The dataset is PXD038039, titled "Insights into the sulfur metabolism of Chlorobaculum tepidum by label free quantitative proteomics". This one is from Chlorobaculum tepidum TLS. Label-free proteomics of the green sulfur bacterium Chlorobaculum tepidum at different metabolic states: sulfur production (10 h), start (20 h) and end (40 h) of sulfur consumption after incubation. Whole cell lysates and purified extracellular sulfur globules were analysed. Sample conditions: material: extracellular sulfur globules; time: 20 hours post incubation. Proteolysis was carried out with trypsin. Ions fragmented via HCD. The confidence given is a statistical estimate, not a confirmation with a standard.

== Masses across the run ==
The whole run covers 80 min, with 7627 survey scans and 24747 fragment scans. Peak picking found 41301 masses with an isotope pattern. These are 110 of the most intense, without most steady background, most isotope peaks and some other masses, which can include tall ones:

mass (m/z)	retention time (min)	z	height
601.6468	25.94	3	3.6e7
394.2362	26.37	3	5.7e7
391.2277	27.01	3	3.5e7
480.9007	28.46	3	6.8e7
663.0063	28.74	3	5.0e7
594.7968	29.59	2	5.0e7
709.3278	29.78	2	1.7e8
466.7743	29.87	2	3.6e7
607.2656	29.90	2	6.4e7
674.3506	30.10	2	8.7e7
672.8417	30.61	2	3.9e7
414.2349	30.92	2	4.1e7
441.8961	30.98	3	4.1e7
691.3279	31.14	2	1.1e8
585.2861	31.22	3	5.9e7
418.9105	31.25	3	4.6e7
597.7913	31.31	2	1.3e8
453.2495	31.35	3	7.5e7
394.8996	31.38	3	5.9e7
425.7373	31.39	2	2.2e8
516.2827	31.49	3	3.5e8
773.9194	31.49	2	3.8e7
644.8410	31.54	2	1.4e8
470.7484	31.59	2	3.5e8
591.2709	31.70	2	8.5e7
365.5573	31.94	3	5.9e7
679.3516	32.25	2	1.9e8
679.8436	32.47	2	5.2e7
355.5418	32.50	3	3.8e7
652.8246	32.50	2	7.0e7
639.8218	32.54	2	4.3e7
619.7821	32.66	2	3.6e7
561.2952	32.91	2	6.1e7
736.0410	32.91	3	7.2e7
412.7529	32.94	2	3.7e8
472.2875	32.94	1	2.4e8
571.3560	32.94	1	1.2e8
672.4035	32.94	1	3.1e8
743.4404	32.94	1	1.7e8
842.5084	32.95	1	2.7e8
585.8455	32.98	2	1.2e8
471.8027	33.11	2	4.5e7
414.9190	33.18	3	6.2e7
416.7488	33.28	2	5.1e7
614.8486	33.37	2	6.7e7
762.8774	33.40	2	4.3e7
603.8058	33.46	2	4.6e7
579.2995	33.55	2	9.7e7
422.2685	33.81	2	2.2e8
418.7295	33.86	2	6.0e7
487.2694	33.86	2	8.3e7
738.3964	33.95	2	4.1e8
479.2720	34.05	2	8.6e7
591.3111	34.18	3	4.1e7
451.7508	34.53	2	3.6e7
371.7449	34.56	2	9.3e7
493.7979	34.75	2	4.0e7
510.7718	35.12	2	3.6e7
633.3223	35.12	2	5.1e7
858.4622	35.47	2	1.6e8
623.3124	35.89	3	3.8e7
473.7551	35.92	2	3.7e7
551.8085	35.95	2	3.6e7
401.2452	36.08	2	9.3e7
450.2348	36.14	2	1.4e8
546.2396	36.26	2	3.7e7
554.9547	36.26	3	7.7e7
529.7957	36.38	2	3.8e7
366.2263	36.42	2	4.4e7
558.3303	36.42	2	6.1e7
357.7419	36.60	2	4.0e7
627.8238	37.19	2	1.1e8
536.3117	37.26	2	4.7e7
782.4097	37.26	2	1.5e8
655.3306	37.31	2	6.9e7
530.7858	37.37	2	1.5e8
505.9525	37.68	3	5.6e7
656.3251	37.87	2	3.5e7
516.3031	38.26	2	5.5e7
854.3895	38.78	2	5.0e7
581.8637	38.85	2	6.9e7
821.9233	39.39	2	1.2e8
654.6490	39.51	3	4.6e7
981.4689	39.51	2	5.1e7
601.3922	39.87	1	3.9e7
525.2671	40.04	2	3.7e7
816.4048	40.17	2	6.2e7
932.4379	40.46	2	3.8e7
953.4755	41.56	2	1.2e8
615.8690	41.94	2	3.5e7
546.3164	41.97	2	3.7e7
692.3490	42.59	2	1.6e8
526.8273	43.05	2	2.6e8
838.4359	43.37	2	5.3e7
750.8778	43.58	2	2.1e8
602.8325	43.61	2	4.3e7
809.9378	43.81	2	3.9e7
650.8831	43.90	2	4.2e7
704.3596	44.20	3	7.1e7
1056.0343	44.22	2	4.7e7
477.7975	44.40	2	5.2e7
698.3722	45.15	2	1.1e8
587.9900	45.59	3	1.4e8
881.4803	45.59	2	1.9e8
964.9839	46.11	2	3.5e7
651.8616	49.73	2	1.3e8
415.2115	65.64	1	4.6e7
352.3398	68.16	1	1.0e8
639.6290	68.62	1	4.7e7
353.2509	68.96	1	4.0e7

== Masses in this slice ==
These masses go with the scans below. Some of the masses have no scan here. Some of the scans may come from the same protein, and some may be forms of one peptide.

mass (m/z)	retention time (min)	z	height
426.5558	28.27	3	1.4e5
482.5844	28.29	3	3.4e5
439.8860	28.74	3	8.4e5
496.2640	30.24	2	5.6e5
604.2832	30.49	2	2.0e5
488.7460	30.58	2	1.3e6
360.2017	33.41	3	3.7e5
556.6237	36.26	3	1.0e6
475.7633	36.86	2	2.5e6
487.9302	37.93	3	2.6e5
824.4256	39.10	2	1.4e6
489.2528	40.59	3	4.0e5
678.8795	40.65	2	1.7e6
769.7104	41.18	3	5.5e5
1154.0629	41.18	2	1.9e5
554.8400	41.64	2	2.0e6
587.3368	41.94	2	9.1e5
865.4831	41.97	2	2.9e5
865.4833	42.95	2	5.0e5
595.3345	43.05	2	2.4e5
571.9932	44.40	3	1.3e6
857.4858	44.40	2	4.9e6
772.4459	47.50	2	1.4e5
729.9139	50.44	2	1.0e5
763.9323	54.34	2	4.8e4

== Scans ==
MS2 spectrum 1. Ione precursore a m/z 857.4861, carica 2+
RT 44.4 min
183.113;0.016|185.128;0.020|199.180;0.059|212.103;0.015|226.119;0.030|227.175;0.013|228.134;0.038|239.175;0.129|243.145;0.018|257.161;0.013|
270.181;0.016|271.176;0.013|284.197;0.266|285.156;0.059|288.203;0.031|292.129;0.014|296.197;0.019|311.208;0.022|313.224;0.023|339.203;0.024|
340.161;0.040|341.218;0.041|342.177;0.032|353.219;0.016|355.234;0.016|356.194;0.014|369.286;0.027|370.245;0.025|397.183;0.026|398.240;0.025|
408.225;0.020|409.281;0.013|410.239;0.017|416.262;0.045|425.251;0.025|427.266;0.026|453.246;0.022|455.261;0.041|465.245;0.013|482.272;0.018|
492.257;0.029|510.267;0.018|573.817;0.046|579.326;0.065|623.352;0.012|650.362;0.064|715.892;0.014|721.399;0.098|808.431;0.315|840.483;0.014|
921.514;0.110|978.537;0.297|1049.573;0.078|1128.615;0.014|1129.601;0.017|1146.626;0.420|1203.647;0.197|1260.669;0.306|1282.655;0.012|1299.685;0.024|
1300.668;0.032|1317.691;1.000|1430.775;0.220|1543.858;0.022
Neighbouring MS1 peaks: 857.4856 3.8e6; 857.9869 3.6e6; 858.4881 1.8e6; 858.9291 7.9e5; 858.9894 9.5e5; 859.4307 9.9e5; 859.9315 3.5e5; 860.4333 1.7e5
Peptide call: VAIIGGGPAGLSAAYQLR
Confidence: confident
Peak labels:
288.203 → y2
416.262 → y3
579.326 → y4
650.362 → y5
721.399 → y6
808.431 → y7
921.514 → y8
978.537 → y9
1049.573 → y10
1146.626 → y11
573.817 → y11 2+
1203.647 → y12
1260.669 → y13
1317.691 → y14
1430.775 → y15
715.892 → y15 2+
1543.858 → y16
284.197 → b3
271.176 → y2-NH3
1128.615 → y11-H2O
1129.601 → y11-NH3
1299.685 → y14-H2O
1300.668 → y14-NH3
185.128 → internal AI
199.180 → internal II-CO
212.103 → internal GGP
226.119 → internal GPA
227.175 → internal II
228.134 → internal IGG
285.156 → internal IGGG
292.129 → internal YQ
339.203 → internal PAGL
341.218 → internal IIGG
355.234 → internal AIIG

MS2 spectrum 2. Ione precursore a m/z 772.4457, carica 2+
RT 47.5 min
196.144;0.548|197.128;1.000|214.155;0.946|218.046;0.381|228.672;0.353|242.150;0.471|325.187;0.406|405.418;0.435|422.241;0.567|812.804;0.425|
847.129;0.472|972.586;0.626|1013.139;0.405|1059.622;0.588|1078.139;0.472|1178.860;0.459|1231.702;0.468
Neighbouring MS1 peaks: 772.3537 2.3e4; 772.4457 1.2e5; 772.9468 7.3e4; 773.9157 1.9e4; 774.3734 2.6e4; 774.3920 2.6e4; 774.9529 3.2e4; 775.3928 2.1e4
Peptide call: QIATASPVQIIFAGK
Confidence: probable
Peak labels:
422.241 → y4
972.586 → y9
1059.622 → y10
1231.702 → y12
242.150 → b2
214.155 → a2
197.128 → internal PV
325.187 → internal PVQ

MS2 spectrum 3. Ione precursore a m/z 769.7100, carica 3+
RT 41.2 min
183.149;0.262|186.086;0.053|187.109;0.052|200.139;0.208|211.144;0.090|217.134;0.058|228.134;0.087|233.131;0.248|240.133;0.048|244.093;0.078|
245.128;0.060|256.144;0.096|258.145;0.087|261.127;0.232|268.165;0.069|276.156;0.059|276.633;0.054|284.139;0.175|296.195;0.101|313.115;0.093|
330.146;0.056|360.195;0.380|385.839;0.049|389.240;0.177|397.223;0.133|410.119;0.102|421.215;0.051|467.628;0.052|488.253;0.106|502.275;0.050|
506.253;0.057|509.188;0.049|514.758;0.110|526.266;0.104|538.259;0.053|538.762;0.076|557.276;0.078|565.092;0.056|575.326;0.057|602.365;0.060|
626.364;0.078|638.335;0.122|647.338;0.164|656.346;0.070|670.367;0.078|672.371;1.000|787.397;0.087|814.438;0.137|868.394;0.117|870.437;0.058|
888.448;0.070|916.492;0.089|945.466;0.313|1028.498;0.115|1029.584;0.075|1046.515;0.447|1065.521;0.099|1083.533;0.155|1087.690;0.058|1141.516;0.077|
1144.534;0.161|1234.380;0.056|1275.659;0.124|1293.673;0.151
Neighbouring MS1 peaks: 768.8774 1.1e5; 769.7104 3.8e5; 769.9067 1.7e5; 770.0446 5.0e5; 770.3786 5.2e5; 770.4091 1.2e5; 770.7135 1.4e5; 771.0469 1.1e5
Peptide call: M[Oxidation]LVQSIGSNESVTGTDPWIEK
Confidence: confident
Peak labels:
276.156 → y2
389.240 → y3
672.371 → y5
787.397 → y6
888.448 → y7
945.466 → y8
1046.515 → y9
261.127 → b2
360.195 → b3
488.253 → b4
258.145 → y2-H2O
870.437 → y7-H2O
1028.498 → y9-H2O
514.758 → y9-H2O 2+
296.195 → b3-CH4SO
557.276 → b5-H2O
1144.534 → b11-H2O
233.131 → a2
187.109 → internal SV
200.139 → internal VQ-CO
228.134 → internal VQ
244.093 → internal NE
256.144 → internal PW-CO
284.139 → internal PW
397.223 → internal PWI
526.266 → internal PWIE

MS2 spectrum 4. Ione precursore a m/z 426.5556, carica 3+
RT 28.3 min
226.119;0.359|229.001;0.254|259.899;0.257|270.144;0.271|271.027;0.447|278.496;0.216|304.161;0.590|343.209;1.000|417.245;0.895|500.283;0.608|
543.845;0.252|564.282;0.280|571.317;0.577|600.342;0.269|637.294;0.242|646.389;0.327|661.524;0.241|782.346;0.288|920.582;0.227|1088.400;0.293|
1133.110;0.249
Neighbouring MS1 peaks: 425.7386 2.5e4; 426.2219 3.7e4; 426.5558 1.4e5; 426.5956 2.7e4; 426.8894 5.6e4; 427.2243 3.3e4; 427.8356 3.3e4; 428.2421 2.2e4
Peptide call: no confident match

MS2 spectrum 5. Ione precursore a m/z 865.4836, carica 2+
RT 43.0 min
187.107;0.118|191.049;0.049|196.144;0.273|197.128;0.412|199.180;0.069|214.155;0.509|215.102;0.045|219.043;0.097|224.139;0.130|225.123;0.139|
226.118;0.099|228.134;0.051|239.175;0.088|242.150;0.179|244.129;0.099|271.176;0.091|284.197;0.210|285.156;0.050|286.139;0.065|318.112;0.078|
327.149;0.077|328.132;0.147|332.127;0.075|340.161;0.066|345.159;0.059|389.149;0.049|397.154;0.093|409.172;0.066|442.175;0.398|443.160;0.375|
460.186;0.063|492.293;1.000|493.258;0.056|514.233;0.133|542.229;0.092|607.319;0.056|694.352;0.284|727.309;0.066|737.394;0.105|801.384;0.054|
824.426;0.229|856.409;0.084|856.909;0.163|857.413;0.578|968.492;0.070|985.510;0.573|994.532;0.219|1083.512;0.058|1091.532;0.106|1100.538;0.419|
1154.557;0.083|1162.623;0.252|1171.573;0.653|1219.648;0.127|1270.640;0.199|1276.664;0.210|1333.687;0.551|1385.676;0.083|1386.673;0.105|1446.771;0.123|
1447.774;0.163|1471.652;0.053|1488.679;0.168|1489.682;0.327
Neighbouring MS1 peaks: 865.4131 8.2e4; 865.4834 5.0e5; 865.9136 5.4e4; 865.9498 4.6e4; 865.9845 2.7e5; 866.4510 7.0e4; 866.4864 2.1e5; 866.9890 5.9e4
Peptide call: unidentified

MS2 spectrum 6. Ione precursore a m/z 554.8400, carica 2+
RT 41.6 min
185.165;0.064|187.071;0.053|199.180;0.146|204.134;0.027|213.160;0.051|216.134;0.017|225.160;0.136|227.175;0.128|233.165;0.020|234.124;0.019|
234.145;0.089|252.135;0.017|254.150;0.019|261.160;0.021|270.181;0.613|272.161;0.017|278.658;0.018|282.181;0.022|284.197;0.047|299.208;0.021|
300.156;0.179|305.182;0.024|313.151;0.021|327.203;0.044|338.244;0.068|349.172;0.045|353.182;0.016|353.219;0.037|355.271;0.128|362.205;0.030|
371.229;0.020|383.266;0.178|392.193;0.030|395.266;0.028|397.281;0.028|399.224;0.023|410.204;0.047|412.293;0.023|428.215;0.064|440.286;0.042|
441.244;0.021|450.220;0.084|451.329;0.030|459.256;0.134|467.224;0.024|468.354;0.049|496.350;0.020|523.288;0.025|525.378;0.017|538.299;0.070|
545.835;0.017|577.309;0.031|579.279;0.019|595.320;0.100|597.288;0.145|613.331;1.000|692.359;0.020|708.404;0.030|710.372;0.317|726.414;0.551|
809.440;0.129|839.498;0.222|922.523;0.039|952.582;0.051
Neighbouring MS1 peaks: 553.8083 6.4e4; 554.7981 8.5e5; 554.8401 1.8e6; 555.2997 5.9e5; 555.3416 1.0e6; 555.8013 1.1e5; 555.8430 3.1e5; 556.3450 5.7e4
Peptide call: GVLLLGPPGTGK
Confidence: confident
Peak labels:
204.134 → y2
305.182 → y3
362.205 → y4
459.256 → y5
278.658 → y6 2+
613.331 → y7
726.414 → y8
839.498 → y9
952.582 → y10
270.181 → b3
383.266 → b4
496.350 → b5
441.244 → y5-H2O
538.299 → y6-H2O
595.320 → y7-H2O
708.404 → y8-H2O
355.271 → a4
468.354 → a5
545.835 → parent-H2O 2+
185.165 → internal VL-CO
199.180 → internal LL-CO
213.160 → internal VL
227.175 → internal LL
252.135 → internal GPP
284.197 → internal LLG
313.151 → internal PGTG
353.182 → internal PPGT
397.281 → internal LLLG
410.204 → internal PPGTG

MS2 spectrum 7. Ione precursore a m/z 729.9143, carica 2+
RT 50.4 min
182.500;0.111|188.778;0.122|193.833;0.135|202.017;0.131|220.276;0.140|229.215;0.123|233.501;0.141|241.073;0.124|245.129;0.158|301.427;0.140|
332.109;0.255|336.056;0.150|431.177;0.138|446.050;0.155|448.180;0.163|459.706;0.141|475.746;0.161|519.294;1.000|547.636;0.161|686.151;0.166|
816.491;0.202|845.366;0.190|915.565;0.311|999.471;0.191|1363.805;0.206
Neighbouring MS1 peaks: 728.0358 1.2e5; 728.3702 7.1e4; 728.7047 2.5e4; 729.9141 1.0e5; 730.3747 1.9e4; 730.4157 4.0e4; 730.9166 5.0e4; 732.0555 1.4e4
Peptide call: ESDVIVALIPFQK
Confidence: probable
Peak labels:
519.294 → y4
816.491 → y7
915.565 → y8
332.109 → b3
431.177 → b4

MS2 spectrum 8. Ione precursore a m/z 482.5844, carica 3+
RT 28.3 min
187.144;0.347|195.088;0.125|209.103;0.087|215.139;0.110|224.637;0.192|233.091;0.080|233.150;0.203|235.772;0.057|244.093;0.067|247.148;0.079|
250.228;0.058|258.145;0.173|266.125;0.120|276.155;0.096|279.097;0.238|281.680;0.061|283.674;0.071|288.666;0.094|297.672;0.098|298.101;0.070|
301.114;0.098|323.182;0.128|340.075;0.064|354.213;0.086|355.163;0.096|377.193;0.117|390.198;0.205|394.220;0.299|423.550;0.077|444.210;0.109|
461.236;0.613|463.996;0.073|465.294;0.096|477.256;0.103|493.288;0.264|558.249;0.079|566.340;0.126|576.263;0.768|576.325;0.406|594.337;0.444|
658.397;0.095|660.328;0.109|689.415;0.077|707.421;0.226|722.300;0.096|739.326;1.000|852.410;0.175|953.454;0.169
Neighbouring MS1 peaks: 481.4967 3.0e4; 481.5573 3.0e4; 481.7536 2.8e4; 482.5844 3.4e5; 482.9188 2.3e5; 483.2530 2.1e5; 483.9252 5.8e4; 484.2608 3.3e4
Peptide call: KGHAVTIYDANEK
Confidence: confident
Peak labels:
276.155 → y2
390.198 → y3
461.236 → y4
576.263 → y5
739.326 → y6
852.410 → y7
953.454 → y8
323.182 → b3
394.220 → b4
493.288 → b5
247.148 → b5 2+
594.337 → b6
297.672 → b6 2+
707.421 → b7
354.213 → b7 2+
258.145 → y2-H2O
444.210 → y4-NH3
558.249 → y5-H2O
722.300 → y6-NH3
377.193 → b4-NH3
576.325 → b6-H2O
288.666 → b6-H2O 2+
689.415 → b7-H2O
465.294 → a5
566.340 → a6
187.144 → internal TI-CO
195.088 → internal GH
209.103 → internal HA
215.139 → internal TI
244.093 → internal NE
266.125 → internal GHA
279.097 → internal YD
301.114 → internal DAN

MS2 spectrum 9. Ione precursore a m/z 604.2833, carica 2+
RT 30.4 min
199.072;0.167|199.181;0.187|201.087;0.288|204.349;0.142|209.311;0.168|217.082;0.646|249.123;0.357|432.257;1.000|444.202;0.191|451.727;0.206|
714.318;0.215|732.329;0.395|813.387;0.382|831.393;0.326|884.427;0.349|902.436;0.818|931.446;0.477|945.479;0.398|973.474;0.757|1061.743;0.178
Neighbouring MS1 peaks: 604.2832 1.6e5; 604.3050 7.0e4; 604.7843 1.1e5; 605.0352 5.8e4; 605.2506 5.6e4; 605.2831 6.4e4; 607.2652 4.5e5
Peptide call: EFPRSDVAAES
Confidence: confident
Peak labels:
931.446 → y9
732.329 → b6
831.393 → b7
902.436 → b8
451.727 → b8 2+
973.474 → b9
217.082 → y2-H2O
714.318 → b6-H2O
813.387 → b7-H2O
884.427 → b8-H2O
249.123 → a2
945.479 → a9
201.087 → internal AE

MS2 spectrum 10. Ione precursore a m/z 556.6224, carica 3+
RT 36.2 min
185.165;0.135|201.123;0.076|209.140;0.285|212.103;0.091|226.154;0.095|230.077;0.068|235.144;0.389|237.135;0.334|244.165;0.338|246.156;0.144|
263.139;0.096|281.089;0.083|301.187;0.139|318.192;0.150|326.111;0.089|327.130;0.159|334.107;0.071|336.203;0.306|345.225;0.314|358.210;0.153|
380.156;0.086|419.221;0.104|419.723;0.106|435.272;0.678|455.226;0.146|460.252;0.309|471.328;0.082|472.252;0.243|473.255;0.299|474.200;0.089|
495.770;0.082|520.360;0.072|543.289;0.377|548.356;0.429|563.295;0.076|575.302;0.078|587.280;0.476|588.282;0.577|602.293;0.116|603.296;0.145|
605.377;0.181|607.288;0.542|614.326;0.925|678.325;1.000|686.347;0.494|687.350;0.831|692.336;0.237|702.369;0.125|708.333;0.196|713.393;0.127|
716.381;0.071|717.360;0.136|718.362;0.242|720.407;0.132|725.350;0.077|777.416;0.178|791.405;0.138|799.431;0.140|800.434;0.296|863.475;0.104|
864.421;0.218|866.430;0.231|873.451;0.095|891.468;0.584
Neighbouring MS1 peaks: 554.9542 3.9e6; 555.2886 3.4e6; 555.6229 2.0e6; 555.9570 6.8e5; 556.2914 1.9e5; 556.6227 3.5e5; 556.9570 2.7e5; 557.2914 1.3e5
Peptide call: HVVVIGDGNVAM[Oxidation]DVAR
Confidence: probable
Peak labels:
246.156 → y2
345.225 → y3
460.252 → y4
607.288 → y5
678.325 → y6
237.135 → b2
336.203 → b3
435.272 → b4
548.356 → b5
605.377 → b6
720.407 → b7
891.468 → b9
495.770 → b10 2+
543.289 → y5-CH4SO
614.326 → y6-CH4SO
713.393 → y7-CH4SO
318.192 → b3-H2O
873.451 → b9-H2O
209.140 → a2
520.360 → a5
863.475 → a9
230.077 → internal GDG
334.107 → internal AM[Oxidation]D

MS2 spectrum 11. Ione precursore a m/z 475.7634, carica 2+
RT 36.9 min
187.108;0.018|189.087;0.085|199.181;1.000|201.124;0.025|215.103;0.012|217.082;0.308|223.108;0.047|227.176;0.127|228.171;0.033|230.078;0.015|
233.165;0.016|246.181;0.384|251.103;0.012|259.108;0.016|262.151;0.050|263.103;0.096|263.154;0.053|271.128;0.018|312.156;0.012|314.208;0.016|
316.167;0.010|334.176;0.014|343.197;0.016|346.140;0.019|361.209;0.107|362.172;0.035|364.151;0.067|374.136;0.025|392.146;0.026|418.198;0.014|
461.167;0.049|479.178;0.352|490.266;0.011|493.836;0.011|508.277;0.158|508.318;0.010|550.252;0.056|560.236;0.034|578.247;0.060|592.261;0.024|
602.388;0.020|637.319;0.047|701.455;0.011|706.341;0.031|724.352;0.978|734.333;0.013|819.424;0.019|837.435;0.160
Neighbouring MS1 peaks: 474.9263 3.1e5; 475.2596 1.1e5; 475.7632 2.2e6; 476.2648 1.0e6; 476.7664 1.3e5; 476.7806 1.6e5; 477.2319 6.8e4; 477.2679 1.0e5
Peptide call: LISEFDVK
Confidence: confident
Peak labels:
246.181 → y2
361.209 → y3
508.277 → y4
637.319 → y5
724.352 → y6
837.435 → y7
227.176 → b2
314.208 → b3
228.171 → y2-H2O
343.197 → y3-H2O
490.266 → y4-H2O
706.341 → y6-H2O
819.424 → y7-H2O
199.181 → a2
187.108 → internal DV-CO
189.087 → internal SE-CO
201.124 → internal IS
215.103 → internal DV
217.082 → internal SE
263.103 → internal FD
346.140 → internal SEF-H2O
362.172 → internal FDV
364.151 → internal SEF
374.136 → internal EFD-H2O
392.146 → internal EFD
479.178 → internal SEFD

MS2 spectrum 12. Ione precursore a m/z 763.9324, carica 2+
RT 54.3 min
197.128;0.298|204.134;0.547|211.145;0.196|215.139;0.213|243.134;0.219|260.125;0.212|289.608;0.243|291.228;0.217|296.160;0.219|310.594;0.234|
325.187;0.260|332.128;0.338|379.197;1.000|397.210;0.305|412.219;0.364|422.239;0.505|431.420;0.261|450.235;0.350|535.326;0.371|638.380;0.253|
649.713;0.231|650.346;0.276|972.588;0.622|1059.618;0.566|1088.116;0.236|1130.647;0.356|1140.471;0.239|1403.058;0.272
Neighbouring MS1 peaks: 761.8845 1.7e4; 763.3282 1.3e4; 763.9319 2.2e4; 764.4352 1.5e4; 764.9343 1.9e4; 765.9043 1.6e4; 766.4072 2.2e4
Compared with scan 2, the neutral mass is about 17.03 Da lighter. The peaks in common include that scan's y4, y9 and y10.
Peptide call: [Gln->pyro-Glu]-QIATASPVQIIFAGK
Confidence: confident
Peak labels:
204.134 → y2
422.239 → y4
535.326 → y5
972.588 → y9
1059.618 → y10
1130.647 → y11
296.160 → b3
397.210 → b4
379.197 → b4-H2O
450.235 → b5-H2O
197.128 → a2
260.125 → internal TAS
325.187 → internal PVQ
412.219 → internal SPVQ

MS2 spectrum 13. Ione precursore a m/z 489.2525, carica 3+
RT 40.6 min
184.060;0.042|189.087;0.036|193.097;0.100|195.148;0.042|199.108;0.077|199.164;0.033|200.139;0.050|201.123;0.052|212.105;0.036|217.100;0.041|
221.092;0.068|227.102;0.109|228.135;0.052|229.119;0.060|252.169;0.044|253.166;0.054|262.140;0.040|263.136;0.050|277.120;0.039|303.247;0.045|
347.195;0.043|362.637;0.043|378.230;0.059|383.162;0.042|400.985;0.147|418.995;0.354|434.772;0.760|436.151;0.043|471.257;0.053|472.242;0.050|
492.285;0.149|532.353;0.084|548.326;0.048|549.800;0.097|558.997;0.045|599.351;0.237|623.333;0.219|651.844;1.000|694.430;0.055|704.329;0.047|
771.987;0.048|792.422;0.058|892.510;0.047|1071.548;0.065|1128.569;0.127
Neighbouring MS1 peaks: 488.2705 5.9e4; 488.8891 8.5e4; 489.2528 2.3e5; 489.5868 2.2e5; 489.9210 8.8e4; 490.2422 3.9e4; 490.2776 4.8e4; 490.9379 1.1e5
Peptide call: YGFDDIRPVIDR
Confidence: confident
Peak labels:
599.351 → y5
378.230 → y6 2+
434.772 → y7 2+
492.285 → y8 2+
549.800 → y9 2+
623.333 → y10 2+
651.844 → y11 2+
221.092 → b2
193.097 → a2
201.123 → internal DI-CO
229.119 → internal DI

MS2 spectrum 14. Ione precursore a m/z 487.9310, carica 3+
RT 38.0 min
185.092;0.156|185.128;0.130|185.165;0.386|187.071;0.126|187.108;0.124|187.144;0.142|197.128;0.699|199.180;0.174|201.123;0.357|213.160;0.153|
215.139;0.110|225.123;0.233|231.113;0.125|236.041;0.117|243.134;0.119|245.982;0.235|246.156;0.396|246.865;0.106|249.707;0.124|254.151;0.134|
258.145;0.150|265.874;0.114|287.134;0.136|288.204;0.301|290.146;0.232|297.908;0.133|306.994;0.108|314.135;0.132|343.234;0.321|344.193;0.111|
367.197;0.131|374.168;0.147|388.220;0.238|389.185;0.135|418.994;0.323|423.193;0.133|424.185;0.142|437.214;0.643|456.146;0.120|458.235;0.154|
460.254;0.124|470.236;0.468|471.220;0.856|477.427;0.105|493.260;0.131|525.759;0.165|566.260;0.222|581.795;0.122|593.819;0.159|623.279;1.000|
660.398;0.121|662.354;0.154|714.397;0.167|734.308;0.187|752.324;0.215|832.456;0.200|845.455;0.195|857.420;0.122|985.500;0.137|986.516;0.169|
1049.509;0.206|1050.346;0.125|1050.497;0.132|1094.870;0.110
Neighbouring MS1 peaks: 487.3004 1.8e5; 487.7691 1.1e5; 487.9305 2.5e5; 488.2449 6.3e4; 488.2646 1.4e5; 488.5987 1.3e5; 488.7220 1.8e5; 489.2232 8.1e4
Peptide call: IVSIGM[Oxidation]IEHVGYK
Confidence: probable
Peak labels:
367.197 → y3
845.455 → y7
1049.509 → y9
581.795 → y10 2+
213.160 → b2
225.123 → y4-NH3 2+
185.165 → a2

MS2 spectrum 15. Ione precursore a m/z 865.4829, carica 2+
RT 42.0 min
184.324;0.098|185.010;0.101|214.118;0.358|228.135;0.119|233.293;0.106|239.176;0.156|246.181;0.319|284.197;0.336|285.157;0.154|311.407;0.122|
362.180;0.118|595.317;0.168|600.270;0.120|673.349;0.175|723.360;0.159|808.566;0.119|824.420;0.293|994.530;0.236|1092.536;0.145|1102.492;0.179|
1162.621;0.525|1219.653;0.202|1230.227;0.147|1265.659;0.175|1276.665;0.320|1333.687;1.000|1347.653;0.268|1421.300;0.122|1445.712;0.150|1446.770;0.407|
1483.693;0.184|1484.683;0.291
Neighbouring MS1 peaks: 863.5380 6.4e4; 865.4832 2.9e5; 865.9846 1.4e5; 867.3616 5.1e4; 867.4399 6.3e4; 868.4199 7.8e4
Peptide call: no peptide assigned

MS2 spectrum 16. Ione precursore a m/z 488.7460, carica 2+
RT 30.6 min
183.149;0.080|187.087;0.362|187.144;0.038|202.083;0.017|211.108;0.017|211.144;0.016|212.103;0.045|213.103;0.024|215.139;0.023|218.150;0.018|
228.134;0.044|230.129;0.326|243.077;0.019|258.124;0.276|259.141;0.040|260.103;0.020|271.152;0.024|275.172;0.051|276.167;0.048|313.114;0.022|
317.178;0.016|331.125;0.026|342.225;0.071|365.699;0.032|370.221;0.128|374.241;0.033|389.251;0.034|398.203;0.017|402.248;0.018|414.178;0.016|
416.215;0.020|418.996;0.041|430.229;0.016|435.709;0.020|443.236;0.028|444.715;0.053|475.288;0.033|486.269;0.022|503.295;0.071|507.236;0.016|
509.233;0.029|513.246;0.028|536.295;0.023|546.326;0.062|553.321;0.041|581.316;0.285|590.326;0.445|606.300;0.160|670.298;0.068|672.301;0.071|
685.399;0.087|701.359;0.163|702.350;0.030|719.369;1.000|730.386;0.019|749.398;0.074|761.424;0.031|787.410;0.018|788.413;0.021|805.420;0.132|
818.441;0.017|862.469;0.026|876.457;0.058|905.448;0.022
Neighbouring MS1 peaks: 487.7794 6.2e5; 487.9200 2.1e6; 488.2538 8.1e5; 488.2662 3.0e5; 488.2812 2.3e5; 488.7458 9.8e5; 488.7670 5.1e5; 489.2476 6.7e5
Peptide call: AWESNITR
Confidence: confident
Peak labels:
276.167 → y2
389.251 → y3
503.295 → y4
590.326 → y5
719.369 → y6
905.448 → y7
258.124 → b2
259.141 → y2-NH3
486.269 → y4-NH3
701.359 → y6-H2O
702.350 → y6-NH3
444.715 → y7-NH3 2+
230.129 → a2
187.144 → internal IT-CO
202.083 → internal SN
215.139 → internal IT
228.134 → internal NI
313.114 → internal ESN-H2O
331.125 → internal ESN
416.215 → internal SNIT

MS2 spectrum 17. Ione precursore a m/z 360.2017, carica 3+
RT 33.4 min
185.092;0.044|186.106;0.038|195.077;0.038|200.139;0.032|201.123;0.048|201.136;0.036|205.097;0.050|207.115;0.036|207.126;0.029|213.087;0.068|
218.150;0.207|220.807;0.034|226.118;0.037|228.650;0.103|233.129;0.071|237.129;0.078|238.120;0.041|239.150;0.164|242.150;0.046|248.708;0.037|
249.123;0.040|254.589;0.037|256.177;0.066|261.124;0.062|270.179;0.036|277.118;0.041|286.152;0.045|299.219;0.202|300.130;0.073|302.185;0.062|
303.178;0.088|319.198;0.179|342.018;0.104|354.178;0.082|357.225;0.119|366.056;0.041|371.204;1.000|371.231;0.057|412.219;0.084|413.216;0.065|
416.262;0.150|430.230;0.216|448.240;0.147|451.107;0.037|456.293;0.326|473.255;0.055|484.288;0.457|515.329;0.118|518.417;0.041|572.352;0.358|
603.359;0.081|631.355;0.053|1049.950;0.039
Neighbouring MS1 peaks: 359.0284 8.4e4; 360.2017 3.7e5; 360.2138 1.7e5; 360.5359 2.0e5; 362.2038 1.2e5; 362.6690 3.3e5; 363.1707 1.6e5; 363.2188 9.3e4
Peptide call: VRDLFETAK
Confidence: confident
Peak labels:
218.150 → y2
319.198 → y3
448.240 → y4
256.177 → b2
371.204 → b3
186.106 → b3 2+
484.288 → b4
631.355 → b5
200.139 → y2-H2O
201.123 → y2-NH3
430.230 → y4-H2O
239.150 → b2-NH3
354.178 → b3-NH3
456.293 → a4
603.359 → a5
249.123 → internal FE-CO
277.118 → internal FE

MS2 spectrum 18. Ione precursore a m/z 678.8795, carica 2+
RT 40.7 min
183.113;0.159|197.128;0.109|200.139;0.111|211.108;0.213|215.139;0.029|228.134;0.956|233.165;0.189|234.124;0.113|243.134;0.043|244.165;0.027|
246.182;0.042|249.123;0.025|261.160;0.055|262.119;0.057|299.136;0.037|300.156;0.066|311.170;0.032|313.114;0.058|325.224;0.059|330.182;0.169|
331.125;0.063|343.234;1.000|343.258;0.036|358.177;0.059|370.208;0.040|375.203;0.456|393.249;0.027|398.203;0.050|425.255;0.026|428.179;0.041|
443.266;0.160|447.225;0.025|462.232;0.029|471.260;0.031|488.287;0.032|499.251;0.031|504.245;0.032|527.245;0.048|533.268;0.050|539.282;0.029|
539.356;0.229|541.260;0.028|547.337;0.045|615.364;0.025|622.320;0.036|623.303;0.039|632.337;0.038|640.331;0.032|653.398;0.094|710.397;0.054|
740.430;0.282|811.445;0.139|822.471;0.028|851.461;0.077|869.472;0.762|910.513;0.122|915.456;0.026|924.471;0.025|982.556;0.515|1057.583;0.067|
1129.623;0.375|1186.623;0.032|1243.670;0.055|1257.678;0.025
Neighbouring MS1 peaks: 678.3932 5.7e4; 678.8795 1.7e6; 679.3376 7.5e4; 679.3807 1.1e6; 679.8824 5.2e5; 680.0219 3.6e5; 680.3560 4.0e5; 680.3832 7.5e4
Peptide call: LNFIESNPVPVK
Confidence: confident
Peak labels:
246.182 → y2
343.234 → y3
539.356 → y5
653.398 → y6
740.430 → y7
869.472 → y8
982.556 → y9
1129.623 → y10
1243.670 → y11
228.134 → b2
375.203 → b3
488.287 → b4
915.456 → b8
325.224 → y3-H2O
851.461 → y8-H2O
211.108 → b2-NH3
358.177 → b3-NH3
471.260 → b4-NH3
200.139 → a2
197.128 → internal PV
215.139 → internal IE-CO
233.165 → internal FI-CO
234.124 → internal NF-CO
243.134 → internal IE
261.160 → internal FI
262.119 → internal NF
299.136 → internal SNP
311.170 → internal NPV
313.114 → internal ESN-H2O
331.125 → internal ESN
393.249 → internal PVPV
398.203 → internal SNPV
428.179 → internal ESNP
504.245 → internal NFIE

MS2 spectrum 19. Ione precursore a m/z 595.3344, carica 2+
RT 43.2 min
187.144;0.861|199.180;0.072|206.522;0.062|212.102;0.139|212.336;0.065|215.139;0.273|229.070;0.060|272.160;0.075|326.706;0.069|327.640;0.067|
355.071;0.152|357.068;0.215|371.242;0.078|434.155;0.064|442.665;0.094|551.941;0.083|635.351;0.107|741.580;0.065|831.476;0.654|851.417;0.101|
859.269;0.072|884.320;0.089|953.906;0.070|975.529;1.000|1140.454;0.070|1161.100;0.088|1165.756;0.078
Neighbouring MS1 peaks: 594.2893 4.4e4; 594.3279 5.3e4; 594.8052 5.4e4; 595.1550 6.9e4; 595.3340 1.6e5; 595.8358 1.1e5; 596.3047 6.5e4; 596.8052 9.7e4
Peptide call: TIGSPVAM[Dioxidation]LIR
Confidence: unlikely
Peak labels:
635.351 → y5
831.476 → y7
975.529 → y9
215.139 → b2
272.160 → b3
187.144 → a2

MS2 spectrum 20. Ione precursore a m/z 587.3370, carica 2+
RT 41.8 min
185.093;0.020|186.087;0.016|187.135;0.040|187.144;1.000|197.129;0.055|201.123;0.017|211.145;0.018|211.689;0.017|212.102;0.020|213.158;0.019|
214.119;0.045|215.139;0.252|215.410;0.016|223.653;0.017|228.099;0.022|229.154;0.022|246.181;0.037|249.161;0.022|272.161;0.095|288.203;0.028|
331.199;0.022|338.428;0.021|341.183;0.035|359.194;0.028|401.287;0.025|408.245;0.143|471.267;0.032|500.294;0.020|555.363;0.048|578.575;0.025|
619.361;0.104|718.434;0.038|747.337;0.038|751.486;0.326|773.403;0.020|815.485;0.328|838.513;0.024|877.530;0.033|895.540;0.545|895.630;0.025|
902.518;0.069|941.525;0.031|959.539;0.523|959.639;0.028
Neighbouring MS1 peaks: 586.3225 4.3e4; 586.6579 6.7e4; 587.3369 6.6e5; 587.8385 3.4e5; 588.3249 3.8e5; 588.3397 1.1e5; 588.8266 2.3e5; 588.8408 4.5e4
Peptide call: TIGSPVAM[Oxidation]LIR
Confidence: confident
Peak labels:
288.203 → y2
401.287 → y3
619.361 → y5
718.434 → y6
815.485 → y7
408.245 → y7 2+
902.518 → y8
959.539 → y9
215.139 → b2
272.161 → b3
359.194 → b4
555.363 → y5-CH4SO
751.486 → y7-CH4SO
838.513 → y8-CH4SO
895.540 → y9-CH4SO
941.525 → y9-H2O
471.267 → y9-H2O 2+
197.129 → b2-H2O
341.183 → b4-H2O
187.144 → a2
331.199 → a4
185.093 → internal SP

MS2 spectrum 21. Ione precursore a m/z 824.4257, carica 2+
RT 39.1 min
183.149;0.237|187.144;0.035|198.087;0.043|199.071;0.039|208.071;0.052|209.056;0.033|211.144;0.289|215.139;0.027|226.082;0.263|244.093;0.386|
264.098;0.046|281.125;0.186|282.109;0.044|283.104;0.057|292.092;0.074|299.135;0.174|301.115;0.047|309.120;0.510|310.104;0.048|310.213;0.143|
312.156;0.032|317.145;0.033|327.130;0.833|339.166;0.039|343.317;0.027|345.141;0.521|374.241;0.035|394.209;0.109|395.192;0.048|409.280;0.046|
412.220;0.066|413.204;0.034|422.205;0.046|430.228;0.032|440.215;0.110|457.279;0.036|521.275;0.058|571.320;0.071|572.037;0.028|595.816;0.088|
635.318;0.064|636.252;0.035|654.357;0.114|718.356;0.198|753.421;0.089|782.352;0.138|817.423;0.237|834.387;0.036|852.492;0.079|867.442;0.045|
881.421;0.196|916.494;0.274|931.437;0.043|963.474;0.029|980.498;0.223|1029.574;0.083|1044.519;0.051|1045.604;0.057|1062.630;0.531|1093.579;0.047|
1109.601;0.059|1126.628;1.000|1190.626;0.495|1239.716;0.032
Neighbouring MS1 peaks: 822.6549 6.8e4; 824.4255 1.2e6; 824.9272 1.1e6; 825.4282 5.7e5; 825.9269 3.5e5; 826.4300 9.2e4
Peptide call: ENTLPIVVM[Oxidation]NM[Oxidation]NIK
Confidence: confident
Peak labels:
374.241 → y3
521.275 → y4
635.318 → y5
782.352 → y6
881.421 → y7
980.498 → y8
1093.579 → y9
1190.626 → y10
595.816 → y10 2+
244.093 → b2
345.141 → b3
457.279 → y4-CH4SO
571.320 → y5-CH4SO
718.356 → y6-CH4SO
817.423 → y7-CH4SO
916.494 → y8-CH4SO
1029.574 → y9-CH4SO
1126.628 → y10-CH4SO
1239.716 → y11-CH4SO
226.082 → b2-H2O
327.130 → b3-H2O
440.215 → b4-H2O
317.145 → a3
310.213 → internal PIV
409.280 → internal PIVV

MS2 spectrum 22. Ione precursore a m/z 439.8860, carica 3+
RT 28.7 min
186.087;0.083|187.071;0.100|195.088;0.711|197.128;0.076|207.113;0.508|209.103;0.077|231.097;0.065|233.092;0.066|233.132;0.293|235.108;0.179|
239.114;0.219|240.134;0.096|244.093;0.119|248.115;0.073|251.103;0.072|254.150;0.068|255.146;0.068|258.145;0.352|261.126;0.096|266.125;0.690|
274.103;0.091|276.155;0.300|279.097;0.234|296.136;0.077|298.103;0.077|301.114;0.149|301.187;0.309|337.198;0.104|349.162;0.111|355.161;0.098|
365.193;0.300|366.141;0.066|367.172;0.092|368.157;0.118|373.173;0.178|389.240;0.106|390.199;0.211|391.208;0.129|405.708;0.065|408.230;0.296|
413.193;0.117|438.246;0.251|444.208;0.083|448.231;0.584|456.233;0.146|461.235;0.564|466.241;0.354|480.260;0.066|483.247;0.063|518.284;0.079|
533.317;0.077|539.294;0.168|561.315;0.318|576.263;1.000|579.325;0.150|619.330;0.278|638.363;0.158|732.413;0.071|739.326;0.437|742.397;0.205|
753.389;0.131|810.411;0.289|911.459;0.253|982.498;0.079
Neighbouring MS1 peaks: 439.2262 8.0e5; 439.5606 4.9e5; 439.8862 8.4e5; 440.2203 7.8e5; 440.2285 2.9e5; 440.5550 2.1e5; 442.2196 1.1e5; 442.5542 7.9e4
Relative to scan 8, the neutral mass is about 128.10 Da lighter. The peaks in common include that scan's y2, y3, y4, y5 and y6. Shifted by that mass: that scan's b3 to 195.088 (b2 here), b4 to 266.125 (b3 here), b5 to 365.193 (b4 here), b6 to 466.241 (b5 here), b7 to 579.325 (b6 here).
Peptide call: GHAVTIYDANEK
Confidence: confident
Peak labels:
276.155 → y2
390.199 → y3
461.235 → y4
576.263 → y5
739.326 → y6
195.088 → b2
266.125 → b3
365.193 → b4
466.241 → b5
579.325 → b6
258.145 → y2-H2O
373.173 → y3-NH3
444.208 → y4-NH3
248.115 → b3-H2O
448.231 → b5-H2O
561.315 → b6-H2O
337.198 → a4
438.246 → a5
186.087 → internal AN
187.071 → internal DA
209.103 → internal HA
244.093 → internal NE
251.103 → internal YD-CO
279.097 → internal YD
301.114 → internal DAN

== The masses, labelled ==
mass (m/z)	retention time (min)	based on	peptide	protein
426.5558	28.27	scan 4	unknown	-
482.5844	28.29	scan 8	KGHAVTIYDANEK	Iron-sulfur cluster-binding protein, gltD family (Q8KAB6)
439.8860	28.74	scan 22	GHAVTIYDANEK	Iron-sulfur cluster-binding protein, gltD family (Q8KAB6)
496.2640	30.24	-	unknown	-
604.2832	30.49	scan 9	EFPRSDVAAES	cfa1
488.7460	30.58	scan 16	AWESNITR	cfa1
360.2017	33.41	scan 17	VRDLFETAK	ftsH-2
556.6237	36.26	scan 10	HVVVIGDGNVAM[Oxidation]DVAR	Iron-sulfur cluster-binding protein, gltD family (Q8KAB6)
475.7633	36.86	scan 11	LISEFDVK	ftsH-2
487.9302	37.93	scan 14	IVSIGM[Oxidation]IEHVGYK	cfa1
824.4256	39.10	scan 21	ENTLPIVVM[Oxidation]NM[Oxidation]NIK	pyrH
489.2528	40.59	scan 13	YGFDDIRPVIDR	aroC
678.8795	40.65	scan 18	LNFIESNPVPVK	dapA
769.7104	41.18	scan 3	M[Oxidation]LVQSIGSNESVTGTDPWIEK	cfa1
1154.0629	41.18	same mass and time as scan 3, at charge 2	M[Oxidation]LVQSIGSNESVTGTDPWIEK	cfa1
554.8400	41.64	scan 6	GVLLLGPPGTGK	ftsH-2
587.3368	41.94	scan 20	TIGSPVAM[Oxidation]LIR	aroC
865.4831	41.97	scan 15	unknown	-
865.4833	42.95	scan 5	unknown	-
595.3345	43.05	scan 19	TIGSPVAM[Dioxidation]LIR (only a guess)	aroC, if the peptide is right
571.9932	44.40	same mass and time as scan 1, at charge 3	VAIIGGGPAGLSAAYQLR	Iron-sulfur cluster-binding protein, gltD family (Q8KAB6)
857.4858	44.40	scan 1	VAIIGGGPAGLSAAYQLR	Iron-sulfur cluster-binding protein, gltD family (Q8KAB6)
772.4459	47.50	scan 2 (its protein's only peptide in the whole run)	QIATASPVQIIFAGK	Spermatogenesis-associated protein 20-like TRX domain-containing protein (Q8KCX8) (rests on one peptide)
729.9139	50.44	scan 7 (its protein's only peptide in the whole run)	ESDVIVALIPFQK	era (rests on one peptide)
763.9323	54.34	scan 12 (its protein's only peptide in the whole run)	[Gln->pyro-Glu]-QIATASPVQIIFAGK	Spermatogenesis-associated protein 20-like TRX domain-containing protein (Q8KCX8) (rests on one peptide)

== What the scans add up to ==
- Scans 1, 8, 10 and 22: 4 peptides of Iron-sulfur cluster-binding protein, gltD family (CT2247, Q8KAB6). These scans cover residues 145-162, 164-176 and 276-291 of its 577 residues.
- Scans 3, 9, 14 and 16: 4 peptides of Cyclopropane-fatty-acyl-phospholipid synthase (cfa1, Q4W549). These scans cover residues 221-233, 252-272, 312-319 and 402-412 of its 412 residues.
- Scans 6, 11 and 17: 3 peptides of ATP-dependent zinc metalloprotease FtsH (ftsH-2, Q8KFM5). These scans cover residues 198-205, 244-255 and 290-298 of its 659 residues.
- Scans 13 and 20: 2 peptides of Chorismate synthase (aroC, Q8KCI9). These scans cover residues 68-78 and 118-129 of its 397 residues. Scan 19 may belong here too.